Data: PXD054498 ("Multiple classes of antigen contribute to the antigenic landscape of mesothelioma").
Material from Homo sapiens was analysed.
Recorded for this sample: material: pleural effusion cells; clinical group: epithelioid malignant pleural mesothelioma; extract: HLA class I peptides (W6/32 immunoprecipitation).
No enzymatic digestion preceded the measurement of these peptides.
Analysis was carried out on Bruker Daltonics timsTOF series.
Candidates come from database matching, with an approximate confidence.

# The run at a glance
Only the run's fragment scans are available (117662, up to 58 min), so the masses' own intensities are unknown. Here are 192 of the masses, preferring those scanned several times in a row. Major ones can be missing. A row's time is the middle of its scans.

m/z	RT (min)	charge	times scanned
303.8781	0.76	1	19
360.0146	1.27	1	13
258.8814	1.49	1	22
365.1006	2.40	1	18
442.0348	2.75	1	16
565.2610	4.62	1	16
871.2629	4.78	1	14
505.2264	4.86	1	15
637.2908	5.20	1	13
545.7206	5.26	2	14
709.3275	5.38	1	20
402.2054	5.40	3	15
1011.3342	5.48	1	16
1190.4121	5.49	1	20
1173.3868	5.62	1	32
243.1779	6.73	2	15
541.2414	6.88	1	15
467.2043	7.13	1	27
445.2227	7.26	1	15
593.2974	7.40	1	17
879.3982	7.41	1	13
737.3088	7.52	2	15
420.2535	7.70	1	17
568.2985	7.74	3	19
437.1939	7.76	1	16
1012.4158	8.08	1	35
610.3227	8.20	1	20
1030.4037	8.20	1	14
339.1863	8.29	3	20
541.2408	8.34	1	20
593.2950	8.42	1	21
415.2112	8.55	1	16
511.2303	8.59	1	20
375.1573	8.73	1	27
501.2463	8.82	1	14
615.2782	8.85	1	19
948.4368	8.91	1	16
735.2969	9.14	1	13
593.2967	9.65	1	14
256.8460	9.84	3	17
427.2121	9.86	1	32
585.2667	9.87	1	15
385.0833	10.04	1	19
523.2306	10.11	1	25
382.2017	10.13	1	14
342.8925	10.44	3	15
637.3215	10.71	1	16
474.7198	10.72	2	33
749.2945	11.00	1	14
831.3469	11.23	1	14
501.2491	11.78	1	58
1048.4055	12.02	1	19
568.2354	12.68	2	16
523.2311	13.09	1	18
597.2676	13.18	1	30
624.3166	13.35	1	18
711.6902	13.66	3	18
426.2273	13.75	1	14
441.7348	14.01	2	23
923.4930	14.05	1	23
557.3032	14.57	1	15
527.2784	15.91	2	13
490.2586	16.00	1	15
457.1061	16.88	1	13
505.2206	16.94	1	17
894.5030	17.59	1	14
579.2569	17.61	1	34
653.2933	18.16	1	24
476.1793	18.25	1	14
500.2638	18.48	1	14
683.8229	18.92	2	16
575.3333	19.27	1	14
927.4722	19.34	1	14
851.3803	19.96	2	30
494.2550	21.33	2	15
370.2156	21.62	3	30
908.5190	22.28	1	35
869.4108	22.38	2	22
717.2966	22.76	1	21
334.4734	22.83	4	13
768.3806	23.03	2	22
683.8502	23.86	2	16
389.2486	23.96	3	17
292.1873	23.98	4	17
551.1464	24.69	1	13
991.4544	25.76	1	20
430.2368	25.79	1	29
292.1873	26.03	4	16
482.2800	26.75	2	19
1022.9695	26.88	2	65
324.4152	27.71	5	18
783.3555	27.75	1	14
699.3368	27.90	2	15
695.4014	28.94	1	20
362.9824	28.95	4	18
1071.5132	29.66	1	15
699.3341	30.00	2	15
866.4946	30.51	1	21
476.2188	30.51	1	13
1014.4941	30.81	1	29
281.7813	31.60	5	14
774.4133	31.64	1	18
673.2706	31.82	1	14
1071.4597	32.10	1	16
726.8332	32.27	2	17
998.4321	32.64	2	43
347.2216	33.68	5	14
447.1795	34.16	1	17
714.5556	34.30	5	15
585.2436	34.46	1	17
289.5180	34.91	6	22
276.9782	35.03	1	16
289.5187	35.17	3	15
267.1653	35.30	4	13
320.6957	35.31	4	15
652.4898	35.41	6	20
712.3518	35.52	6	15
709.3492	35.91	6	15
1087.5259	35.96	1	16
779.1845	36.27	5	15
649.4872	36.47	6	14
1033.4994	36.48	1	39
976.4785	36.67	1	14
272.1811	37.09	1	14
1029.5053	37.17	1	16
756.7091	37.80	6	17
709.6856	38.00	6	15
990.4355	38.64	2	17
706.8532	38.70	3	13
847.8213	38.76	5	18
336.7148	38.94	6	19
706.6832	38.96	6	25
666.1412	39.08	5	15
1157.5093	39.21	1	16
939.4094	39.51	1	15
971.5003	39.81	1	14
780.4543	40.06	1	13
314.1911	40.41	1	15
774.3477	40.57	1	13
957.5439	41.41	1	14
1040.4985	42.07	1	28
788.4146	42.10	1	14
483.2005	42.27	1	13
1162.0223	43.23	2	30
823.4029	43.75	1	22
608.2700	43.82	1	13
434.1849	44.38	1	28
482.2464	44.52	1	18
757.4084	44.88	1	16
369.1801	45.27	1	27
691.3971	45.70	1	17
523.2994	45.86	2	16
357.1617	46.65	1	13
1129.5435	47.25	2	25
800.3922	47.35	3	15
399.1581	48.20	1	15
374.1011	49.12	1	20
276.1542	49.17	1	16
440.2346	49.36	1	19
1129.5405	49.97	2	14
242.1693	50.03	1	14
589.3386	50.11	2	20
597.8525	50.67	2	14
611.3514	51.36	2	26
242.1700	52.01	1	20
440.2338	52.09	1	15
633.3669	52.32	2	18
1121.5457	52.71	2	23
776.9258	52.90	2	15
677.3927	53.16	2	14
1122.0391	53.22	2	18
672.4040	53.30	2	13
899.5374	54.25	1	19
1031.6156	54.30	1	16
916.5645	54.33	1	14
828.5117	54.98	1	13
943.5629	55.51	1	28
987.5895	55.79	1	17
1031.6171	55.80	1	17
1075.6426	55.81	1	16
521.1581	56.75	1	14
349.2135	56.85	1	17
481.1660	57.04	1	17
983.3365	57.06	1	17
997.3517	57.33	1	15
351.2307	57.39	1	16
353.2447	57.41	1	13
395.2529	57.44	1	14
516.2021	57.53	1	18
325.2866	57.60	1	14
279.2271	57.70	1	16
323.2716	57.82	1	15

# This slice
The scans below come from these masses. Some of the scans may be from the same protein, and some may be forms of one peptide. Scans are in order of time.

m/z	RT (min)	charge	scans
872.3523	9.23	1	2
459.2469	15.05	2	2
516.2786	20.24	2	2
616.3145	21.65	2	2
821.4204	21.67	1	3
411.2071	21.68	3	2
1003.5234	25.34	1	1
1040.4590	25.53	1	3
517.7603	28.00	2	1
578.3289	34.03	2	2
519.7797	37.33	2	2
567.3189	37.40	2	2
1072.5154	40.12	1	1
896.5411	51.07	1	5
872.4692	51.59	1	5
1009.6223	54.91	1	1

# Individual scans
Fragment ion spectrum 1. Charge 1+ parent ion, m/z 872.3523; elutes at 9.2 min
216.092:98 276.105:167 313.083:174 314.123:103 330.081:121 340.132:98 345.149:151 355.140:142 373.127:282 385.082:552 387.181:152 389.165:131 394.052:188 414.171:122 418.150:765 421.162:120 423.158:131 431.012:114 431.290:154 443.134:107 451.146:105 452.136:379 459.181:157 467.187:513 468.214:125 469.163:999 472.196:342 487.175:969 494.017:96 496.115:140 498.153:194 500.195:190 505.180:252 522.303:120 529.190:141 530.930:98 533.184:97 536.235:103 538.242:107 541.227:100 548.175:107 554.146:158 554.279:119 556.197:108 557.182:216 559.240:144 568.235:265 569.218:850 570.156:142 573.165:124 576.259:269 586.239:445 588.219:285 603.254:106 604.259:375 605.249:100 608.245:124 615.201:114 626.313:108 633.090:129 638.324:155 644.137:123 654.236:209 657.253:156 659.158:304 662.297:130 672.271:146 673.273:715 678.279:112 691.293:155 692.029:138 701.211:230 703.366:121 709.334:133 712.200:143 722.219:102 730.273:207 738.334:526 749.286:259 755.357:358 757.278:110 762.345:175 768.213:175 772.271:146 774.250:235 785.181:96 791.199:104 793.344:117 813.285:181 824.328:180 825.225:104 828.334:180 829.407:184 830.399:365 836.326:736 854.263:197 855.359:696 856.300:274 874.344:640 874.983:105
Sequence: NTDSSVSY (99%)
Peak assignments: 216.092 b2, 389.165 internal DSSV, 418.150 b4, 487.175 b5-H2O, 505.180 b5, 576.259 a6, 586.239 b6-H2O, 604.259 b6, 657.253 y6, 673.273 b7-H2O, 691.293 b7, 855.359 parent-NH3

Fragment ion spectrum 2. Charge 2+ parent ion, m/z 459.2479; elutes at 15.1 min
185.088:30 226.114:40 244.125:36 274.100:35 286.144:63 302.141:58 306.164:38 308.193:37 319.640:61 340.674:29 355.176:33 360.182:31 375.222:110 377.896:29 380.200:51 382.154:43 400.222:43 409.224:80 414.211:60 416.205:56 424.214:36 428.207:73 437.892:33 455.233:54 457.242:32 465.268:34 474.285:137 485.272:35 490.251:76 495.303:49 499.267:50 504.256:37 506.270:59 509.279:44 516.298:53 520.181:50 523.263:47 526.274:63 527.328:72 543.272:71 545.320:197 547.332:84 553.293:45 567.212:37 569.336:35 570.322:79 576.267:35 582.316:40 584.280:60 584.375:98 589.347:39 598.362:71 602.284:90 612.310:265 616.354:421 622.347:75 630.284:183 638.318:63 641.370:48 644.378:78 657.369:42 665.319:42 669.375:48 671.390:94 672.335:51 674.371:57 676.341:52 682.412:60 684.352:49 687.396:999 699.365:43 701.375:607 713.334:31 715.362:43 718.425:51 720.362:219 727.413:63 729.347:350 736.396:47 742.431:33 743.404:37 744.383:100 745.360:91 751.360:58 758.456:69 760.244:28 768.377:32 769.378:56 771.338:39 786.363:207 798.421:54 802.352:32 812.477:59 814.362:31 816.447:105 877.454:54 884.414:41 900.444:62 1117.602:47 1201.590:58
Sequence: TEAAAVDKL (99%)
Peak assignments: 302.141 b3, 375.222 y3, 400.222 y8-NH3++, 474.285 y4, 527.328 y5-H2O, 543.272 b6, 545.320 y5, 598.362 y6-H2O, 616.354 y6, 669.375 y7-H2O, 687.396 y7, 768.377 b8-H2O, 769.378 b8-NH3, 786.363 b8, 798.421 y8-H2O, 816.447 y8

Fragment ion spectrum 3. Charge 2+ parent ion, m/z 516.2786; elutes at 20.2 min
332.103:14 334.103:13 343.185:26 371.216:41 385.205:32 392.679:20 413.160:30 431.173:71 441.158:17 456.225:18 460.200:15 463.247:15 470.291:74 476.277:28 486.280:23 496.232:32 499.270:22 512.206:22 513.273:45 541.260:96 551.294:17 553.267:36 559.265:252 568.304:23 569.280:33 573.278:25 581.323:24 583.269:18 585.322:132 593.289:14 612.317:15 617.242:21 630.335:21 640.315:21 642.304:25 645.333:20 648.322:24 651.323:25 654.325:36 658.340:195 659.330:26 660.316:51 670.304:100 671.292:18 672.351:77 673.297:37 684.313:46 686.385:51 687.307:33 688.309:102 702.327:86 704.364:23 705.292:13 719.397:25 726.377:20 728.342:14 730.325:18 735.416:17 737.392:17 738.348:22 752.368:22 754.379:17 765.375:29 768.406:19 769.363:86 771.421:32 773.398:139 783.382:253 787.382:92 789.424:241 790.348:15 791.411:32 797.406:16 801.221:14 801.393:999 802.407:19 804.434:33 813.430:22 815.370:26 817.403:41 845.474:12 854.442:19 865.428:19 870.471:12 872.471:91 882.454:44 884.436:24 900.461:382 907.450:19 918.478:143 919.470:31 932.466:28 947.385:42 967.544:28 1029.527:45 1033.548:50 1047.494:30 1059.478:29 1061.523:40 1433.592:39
Sequence: IEKVDSEVL (99%)
Peak assignments: 332.103 internal DSE, 371.216 b3, 392.679 b7-NH3++, 431.173 internal VDSE, 470.291 b4, 568.304 b5-NH3, 585.322 b5, 654.325 b6-H2O, 672.351 b6, 771.421 y7-H2O, 773.398 a7, 783.382 b7-H2O, 789.424 y7, 801.393 b7, 802.407 b7 isotope, 872.471 a8, 882.454 b8-H2O, 900.461 b8, 918.478 y8, 919.470 y8 isotope

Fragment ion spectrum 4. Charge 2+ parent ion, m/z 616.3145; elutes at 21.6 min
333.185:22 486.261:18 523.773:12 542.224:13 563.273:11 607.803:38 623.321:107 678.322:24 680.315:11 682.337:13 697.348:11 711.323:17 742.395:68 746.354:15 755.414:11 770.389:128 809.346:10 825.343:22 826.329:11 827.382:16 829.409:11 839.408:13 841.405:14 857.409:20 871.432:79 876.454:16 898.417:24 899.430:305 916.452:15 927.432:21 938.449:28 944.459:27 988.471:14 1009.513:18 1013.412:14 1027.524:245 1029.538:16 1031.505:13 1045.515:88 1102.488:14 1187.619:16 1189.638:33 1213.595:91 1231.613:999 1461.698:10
Sequence: SLREHFEKW (99%)
Peak assignments: 333.185 y2, 486.261 b4, 607.803 parent-NH3++, 623.321 b5, 742.395 a6, 746.354 y5, 770.389 b6, 871.432 a7, 899.430 b7, 1009.513 b8-H2O, 1027.524 b8, 1031.505 y7, 1231.613 parent

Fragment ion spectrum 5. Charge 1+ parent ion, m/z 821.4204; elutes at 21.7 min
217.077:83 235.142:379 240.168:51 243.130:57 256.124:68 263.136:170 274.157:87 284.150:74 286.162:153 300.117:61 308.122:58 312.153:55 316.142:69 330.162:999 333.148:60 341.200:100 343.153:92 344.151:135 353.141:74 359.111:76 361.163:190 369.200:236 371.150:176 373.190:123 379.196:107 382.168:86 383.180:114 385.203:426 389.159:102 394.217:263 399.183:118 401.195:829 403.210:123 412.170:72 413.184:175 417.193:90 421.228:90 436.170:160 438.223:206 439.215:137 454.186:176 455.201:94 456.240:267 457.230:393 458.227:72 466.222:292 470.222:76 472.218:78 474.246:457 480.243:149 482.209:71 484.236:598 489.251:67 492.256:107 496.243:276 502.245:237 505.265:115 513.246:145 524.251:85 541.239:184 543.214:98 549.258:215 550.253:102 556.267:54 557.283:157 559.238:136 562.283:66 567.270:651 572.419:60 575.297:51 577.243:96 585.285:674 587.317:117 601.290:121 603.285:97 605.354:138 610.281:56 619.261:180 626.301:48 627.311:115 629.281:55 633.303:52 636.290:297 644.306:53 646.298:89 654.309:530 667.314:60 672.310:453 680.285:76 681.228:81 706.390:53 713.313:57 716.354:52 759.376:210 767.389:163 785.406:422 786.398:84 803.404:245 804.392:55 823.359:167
Sequence: SEIATTSL (99%)
Peak assignments: 217.077 b2, 330.162 b3, 361.163 internal ATTS, 383.180 b4-H2O, 401.195 b4, 403.210 y4-H2O, 421.228 y4, 474.246 y5-H2O, 484.236 b5-H2O, 492.256 y5, 502.245 b5, 575.297 a6, 585.285 b6-H2O, 587.317 y6-H2O, 603.285 b6, 605.354 y6, 672.310 b7-H2O, 716.354 y7-H2O, 803.404 parent-H2O, 804.392 parent-NH3

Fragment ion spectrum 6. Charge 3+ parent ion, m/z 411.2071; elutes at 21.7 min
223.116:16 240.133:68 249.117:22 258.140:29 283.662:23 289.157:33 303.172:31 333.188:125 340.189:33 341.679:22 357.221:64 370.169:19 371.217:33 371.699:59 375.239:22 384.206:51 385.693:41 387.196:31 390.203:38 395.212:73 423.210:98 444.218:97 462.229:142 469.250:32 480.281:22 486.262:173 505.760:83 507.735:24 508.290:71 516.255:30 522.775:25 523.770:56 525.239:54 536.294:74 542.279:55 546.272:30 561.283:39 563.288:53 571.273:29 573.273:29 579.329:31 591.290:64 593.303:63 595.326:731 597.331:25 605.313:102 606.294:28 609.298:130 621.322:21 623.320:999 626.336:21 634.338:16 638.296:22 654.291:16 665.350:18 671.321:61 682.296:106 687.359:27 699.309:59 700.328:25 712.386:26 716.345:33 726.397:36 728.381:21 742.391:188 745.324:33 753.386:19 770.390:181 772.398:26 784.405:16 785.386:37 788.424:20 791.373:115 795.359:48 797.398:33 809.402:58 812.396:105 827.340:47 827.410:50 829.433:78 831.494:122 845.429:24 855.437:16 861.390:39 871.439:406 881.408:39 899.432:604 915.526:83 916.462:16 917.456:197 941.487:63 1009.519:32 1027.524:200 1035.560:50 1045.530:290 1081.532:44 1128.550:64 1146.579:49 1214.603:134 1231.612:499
Same neutral mass as scan 4, in a different charge state and at about the same time. Recurring here: that scan's b4, b5, b6, b7, b8 and y2.
Sequence: SLREHFEKW (99%)
Peak assignments: 333.188 y2, 340.189 b3-NH3, 357.221 b3, 385.693 b6++, 423.210 internal REH, 444.218 y3-H2O, 462.229 y3, 486.262 b4, 505.760 b8-NH3++, 507.735 y7-NH3++, 516.255 y7++, 536.294 internal LREH, 591.290 y4-H2O, 595.326 a5, 605.313 b5-H2O, 606.294 b5-NH3, 609.298 y4, 623.320 b5, 742.391 a6, 770.390 b6, 871.439 a7, 881.408 b7-H2O, 899.432 b7, 1009.519 b8-H2O, 1027.524 b8, 1231.612 parent

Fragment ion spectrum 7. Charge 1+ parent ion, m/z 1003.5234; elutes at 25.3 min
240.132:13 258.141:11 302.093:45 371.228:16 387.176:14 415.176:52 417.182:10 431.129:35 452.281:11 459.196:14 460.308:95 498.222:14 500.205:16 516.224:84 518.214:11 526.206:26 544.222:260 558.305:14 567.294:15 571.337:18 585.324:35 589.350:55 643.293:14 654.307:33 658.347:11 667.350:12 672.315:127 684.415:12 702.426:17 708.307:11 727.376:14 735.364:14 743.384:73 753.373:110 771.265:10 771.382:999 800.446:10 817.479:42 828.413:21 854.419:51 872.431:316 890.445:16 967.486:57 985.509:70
Sequence: GEDLEKVTL (99%)
Peak assignments: 240.132 internal EK-H2O, 258.141 internal EK, 302.093 b3, 371.228 internal LEK, 415.176 b4, 460.308 y4, 516.224 a5, 526.206 b5-H2O, 544.222 b5, 571.337 y5-H2O, 589.350 y5, 654.307 b6-H2O, 672.315 b6, 684.415 y6-H2O, 702.426 y6, 743.384 a7, 753.373 b7-H2O, 771.382 b7, 800.446 y7-NH3, 854.419 b8-H2O, 872.431 b8, 985.509 parent-H2O

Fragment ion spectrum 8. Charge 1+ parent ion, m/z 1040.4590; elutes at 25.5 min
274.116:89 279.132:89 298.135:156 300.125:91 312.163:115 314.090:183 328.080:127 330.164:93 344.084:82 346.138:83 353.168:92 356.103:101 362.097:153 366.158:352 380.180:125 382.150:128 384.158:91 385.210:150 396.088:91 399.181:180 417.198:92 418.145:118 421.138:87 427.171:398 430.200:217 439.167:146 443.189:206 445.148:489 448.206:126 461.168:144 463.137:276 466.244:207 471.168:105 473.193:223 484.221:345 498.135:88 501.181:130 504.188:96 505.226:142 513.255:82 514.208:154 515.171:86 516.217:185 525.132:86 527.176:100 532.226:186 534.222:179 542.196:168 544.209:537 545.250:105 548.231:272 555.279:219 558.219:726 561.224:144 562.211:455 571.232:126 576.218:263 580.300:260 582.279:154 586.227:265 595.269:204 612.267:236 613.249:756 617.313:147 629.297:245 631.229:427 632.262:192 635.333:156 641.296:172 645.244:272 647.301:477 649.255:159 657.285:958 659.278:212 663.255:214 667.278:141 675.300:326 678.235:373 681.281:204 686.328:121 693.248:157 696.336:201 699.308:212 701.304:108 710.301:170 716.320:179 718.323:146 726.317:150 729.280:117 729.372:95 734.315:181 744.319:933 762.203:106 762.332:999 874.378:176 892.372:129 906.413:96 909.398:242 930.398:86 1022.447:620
Sequence: VMDDTISPY (99%)
Peak assignments: 279.132 y2, 330.164 internal DTI, 346.138 b3, 362.097 internal MDD, 366.158 y3, 417.198 internal DTIS, 461.168 b4, 534.222 a5, 544.209 b5-H2O, 562.211 b5, 580.300 y5, 647.301 a6, 657.285 b6-H2O, 675.300 b6, 744.319 b7-H2O, 762.332 b7, 1022.447 parent-H2O

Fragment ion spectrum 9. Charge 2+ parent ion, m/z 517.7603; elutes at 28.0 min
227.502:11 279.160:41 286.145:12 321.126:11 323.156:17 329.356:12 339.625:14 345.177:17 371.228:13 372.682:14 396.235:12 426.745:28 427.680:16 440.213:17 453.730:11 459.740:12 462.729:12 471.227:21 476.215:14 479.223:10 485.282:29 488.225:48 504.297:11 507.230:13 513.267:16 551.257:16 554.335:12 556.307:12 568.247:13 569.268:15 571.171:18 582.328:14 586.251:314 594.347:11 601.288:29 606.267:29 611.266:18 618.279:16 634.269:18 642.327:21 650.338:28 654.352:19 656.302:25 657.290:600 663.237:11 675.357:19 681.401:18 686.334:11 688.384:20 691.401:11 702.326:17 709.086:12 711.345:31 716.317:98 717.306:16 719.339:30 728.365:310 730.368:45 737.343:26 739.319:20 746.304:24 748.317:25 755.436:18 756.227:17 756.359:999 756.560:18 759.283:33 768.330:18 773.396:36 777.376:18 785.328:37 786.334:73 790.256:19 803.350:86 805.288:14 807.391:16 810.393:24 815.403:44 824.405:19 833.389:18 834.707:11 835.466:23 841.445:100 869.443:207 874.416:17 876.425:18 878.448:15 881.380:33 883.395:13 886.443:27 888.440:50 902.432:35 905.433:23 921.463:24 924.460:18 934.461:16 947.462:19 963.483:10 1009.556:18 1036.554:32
Sequence: REANDAVLF (98%)
Peak assignments: 286.145 b2, 471.227 b4, 568.247 b5-H2O, 586.251 b5, 657.290 b6, 728.365 a7, 739.319 b7-NH3, 756.359 b7, 841.445 a8, 869.443 b8

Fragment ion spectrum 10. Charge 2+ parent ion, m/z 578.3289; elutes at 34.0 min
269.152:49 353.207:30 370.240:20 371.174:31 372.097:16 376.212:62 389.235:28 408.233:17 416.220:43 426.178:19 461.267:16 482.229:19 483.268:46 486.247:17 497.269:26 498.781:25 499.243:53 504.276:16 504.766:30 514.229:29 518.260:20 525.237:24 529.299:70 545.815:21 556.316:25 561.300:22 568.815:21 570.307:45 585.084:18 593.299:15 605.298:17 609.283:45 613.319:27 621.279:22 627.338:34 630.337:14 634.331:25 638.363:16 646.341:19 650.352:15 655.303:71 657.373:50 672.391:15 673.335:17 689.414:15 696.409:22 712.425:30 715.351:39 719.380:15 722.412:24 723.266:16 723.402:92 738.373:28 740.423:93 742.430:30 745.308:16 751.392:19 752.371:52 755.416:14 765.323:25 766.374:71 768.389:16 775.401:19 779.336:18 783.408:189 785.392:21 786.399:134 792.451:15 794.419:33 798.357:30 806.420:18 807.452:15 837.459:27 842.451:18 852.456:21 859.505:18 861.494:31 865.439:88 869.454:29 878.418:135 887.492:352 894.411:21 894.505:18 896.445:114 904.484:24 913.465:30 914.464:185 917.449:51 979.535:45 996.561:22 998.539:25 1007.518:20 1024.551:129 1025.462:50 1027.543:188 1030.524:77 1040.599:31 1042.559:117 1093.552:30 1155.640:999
Sequence: KLQEQIFHL (99%)
Peak assignments: 269.152 y2, 353.207 b3-NH3, 370.240 b3, 416.220 y3, 499.243 internal LQEQ, 504.276 b8-NH3++, 518.260 internal EQIF, 529.299 y4, 627.338 b5, 657.373 y5, 712.425 a6, 722.412 b6-H2O, 723.402 b6-NH3, 740.423 b6, 768.389 y6-H2O, 786.399 y6, 869.454 b7-H2O, 887.492 b7, 896.445 y7-H2O, 914.464 y7, 996.561 a8, 1007.518 b8-NH3, 1024.551 b8, 1027.543 y8, 1155.640 parent

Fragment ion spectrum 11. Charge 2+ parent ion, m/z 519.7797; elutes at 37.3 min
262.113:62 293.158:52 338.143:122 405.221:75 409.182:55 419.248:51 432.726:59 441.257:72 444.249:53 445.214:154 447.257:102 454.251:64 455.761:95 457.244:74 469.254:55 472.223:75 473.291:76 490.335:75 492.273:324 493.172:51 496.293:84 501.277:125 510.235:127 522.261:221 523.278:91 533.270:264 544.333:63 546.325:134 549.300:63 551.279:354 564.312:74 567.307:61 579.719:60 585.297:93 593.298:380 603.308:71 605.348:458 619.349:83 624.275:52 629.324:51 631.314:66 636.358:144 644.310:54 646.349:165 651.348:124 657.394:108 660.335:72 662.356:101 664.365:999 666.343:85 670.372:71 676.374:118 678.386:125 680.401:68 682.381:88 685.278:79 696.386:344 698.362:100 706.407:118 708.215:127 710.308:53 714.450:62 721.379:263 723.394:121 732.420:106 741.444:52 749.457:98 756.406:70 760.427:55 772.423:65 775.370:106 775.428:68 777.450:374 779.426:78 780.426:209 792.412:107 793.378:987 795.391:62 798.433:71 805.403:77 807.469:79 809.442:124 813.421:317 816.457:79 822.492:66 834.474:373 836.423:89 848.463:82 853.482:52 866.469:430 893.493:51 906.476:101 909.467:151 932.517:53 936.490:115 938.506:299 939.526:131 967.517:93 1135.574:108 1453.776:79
Sequence: ATSKYLIGW (99%)
Peak assignments: 262.113 y2, 447.257 internal YLIG, 492.273 internal SKYL, 523.278 a5, 533.270 b5-H2O, 551.279 b5, 646.349 b6-H2O, 651.348 y5, 664.365 b6, 749.457 a7, 760.427 b7-NH3, 777.450 b7, 779.426 y6, 816.457 b8-H2O, 834.474 b8, 848.463 y7-H2O, 866.469 y7, 967.517 y8

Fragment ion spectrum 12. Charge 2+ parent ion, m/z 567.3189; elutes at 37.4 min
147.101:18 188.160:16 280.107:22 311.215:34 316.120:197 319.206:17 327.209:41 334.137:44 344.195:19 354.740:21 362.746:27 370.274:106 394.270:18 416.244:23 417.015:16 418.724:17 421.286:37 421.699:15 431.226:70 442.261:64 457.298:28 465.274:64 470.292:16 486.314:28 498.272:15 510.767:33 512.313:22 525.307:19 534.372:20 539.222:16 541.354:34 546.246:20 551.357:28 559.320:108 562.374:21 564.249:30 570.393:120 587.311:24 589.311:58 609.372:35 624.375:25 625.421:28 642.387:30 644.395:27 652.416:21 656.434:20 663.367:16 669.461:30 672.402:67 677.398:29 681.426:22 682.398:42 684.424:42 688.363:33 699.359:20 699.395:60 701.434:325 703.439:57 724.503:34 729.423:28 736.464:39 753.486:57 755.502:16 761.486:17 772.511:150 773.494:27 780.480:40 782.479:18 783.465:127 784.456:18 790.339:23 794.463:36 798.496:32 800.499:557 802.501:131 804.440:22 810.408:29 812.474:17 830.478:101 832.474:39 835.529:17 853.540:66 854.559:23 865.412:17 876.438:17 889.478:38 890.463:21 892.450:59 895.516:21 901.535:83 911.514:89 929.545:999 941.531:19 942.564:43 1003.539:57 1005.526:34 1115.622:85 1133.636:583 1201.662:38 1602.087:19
Sequence: KLKSLMVEW (99%)
Peak assignments: 316.120 y2-H2O, 334.137 y2, 344.195 internal LMV, 370.274 b3, 431.226 internal SLMV, 465.274 b8++, 564.249 y4, 570.393 b5, 701.434 b6, 772.511 a7, 782.479 b7-H2O, 783.465 b7-NH3, 784.456 b7-NH3 isotope, 800.499 b7, 892.450 y7, 901.535 a8, 911.514 b8-H2O, 929.545 b8, 1005.526 y8, 1133.636 parent

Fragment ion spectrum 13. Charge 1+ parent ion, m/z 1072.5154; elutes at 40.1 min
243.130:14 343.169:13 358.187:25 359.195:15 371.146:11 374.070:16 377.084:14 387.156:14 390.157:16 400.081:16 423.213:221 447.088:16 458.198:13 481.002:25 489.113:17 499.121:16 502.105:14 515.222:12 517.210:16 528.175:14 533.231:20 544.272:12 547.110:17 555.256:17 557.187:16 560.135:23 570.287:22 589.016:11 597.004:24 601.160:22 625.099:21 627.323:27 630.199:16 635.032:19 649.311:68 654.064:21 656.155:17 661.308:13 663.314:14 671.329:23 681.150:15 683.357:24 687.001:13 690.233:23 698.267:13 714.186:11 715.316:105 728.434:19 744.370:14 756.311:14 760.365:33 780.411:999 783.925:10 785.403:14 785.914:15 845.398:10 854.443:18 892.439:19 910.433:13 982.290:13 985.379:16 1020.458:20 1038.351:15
Sequence: YEPPLDPEL (90%)
Peak assignments: 243.130 y2-H2O, 358.187 y3, 390.157 b3, 423.213 internal PPLD, 649.311 internal PPLDPE, 683.357 y6, 715.316 b6, 780.411 y7

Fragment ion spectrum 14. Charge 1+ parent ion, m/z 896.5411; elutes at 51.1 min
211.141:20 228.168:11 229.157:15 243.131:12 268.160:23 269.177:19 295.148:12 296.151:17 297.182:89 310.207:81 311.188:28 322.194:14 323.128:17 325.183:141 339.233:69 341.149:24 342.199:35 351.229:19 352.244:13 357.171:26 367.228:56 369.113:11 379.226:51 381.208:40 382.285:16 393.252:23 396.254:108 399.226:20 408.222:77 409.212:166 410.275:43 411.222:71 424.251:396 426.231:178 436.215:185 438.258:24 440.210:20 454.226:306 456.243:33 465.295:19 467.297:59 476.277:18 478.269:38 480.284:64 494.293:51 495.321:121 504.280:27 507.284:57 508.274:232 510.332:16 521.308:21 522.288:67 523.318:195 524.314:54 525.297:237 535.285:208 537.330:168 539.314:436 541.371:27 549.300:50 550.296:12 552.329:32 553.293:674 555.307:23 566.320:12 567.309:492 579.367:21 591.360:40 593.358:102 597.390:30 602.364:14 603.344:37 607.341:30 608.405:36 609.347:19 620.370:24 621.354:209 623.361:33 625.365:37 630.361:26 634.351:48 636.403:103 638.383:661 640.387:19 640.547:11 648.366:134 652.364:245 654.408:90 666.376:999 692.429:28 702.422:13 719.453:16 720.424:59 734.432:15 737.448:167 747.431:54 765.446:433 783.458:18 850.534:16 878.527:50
Sequence: IEGGPLVVL (99%)
Peak assignments: 243.131 b2, 268.160 internal GPL, 310.207 internal PLV, 325.183 internal GGPL, 357.171 b4, 367.228 internal GPLV, 426.231 a5, 436.215 b5-H2O, 454.226 b5, 539.314 a6, 549.300 b6-H2O, 550.296 b6-H2O isotope, 567.309 b6, 597.390 y6, 638.383 a7, 648.366 b7-H2O, 654.408 y7, 666.376 b7, 737.448 a8, 747.431 b8-H2O, 765.446 b8, 783.458 y8, 878.527 parent-H2O

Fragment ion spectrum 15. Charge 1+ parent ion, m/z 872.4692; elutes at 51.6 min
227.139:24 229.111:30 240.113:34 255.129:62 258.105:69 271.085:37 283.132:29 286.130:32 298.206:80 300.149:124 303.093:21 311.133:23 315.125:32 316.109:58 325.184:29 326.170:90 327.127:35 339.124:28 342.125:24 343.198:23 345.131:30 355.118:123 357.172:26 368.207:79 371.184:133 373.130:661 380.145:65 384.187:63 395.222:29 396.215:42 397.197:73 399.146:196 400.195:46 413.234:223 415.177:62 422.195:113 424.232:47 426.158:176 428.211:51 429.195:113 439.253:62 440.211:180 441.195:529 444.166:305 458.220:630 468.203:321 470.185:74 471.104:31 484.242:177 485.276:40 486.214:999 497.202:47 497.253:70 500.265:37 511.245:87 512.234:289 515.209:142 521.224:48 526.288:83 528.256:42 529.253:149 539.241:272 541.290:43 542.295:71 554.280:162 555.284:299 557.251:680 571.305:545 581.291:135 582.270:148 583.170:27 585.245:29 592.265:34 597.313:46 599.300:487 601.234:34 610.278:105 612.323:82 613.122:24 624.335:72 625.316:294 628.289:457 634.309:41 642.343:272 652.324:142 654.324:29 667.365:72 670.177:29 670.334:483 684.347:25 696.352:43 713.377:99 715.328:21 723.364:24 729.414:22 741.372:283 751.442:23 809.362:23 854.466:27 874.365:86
Sequence: GEADILAAL (75%); alternatively VEAEGLAAL (15%)
Peak assignments, assuming the first: 258.105 b3, 298.206 internal ILA, 300.149 internal ADI, 316.109 internal EAD, 345.131 a4, 355.118 b4-H2O, 373.130 b4, 413.234 internal ADIL, 429.195 internal EADI, 458.220 a5, 468.203 b5-H2O, 486.214 b5, 571.305 a6, 581.291 b6-H2O, 599.300 b6, 642.343 a7, 652.324 b7-H2O, 670.334 b7, 713.377 a8, 723.364 b8-H2O, 741.372 b8, 854.466 parent-H2O

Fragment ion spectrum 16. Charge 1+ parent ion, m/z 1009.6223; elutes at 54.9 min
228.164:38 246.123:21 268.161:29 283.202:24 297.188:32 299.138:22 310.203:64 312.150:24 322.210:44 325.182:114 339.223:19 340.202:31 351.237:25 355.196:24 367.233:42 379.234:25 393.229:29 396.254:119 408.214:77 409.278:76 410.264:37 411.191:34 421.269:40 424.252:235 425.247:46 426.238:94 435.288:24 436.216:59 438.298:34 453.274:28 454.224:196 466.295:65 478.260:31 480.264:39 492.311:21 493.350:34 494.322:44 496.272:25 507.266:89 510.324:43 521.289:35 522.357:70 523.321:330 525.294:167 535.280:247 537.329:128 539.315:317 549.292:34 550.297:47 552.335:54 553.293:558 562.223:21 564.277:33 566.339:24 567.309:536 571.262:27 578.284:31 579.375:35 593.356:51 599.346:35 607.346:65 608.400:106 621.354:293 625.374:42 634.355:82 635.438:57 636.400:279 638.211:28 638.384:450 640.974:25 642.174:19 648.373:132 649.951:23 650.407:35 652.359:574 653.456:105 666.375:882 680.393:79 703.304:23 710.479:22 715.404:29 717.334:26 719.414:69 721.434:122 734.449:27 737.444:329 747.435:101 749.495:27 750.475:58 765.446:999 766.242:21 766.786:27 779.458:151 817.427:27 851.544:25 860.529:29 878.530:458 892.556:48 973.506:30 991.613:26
Against scan 14, this peptide measures about 113.08 Da heavier. Recurring here: scan 14's b5, b6, b7 and b8. Moved by the same mass: scan 14's y6 to 710.479 (y7 here).
Sequence: IEGGPLVVLL (99%)
Peak assignments: 268.161 internal GPL, 325.182 internal GGPL, 367.233 internal GPLV, 409.278 internal PLVV, 426.238 a5, 436.216 b5-H2O, 454.224 b5, 522.357 internal PLVVL, 539.315 a6, 549.292 b6-H2O, 567.309 b6, 638.384 a7, 648.373 b7-H2O, 653.456 y6, 666.375 b7, 710.479 y7, 737.444 a8, 747.435 b8-H2O, 765.446 b8, 860.529 b9-H2O, 878.530 b9, 991.613 parent-H2O

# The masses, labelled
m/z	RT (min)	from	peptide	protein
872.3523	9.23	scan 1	NTDSSVSY	CDC27
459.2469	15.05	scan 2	TEAAAVDKL	STAM2
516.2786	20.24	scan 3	IEKVDSEVL	MMS19
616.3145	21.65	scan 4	SLREHFEKW	HNRNPA3
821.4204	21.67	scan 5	SEIATTSL	PIAS1 (or a close relative)
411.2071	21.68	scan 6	SLREHFEKW	HNRNPA3
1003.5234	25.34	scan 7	GEDLEKVTL	JADE2
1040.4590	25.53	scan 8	VMDDTISPY	DEGS1
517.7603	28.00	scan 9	REANDAVLF	GYS1
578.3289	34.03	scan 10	KLQEQIFHL	JADE2
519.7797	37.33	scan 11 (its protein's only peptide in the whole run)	ATSKYLIGW	SIPA1L1 (rests on one peptide)
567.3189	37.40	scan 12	KLKSLMVEW	STAM2
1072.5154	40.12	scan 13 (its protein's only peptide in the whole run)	YEPPLDPEL	PHF10 (rests on one peptide)
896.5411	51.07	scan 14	IEGGPLVVL	GYS1
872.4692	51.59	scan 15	GEADILAAL (uncertain)	-
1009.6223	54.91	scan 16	IEGGPLVVLL	GYS1

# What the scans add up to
- Scans 2 and 12: 2 peptides of Signal transducing adapter molecule 2 (STAM2, O75886). These scans cover residues 108-116 and 264-272 of its 525 residues.
- Scans 7 and 10: 2 peptides of E3 ubiquitin-protein ligase Jade-2 (JADE2, Q9NQC1). These scans cover residues 384-392 and 498-506 of its 790 residues.
- Scans 9, 14 and 16: 3 peptides of Glycogen [starch] synthase, muscle (GYS1, P13807). These scans cover residues 108-117 and 146-154 of its 737 residues.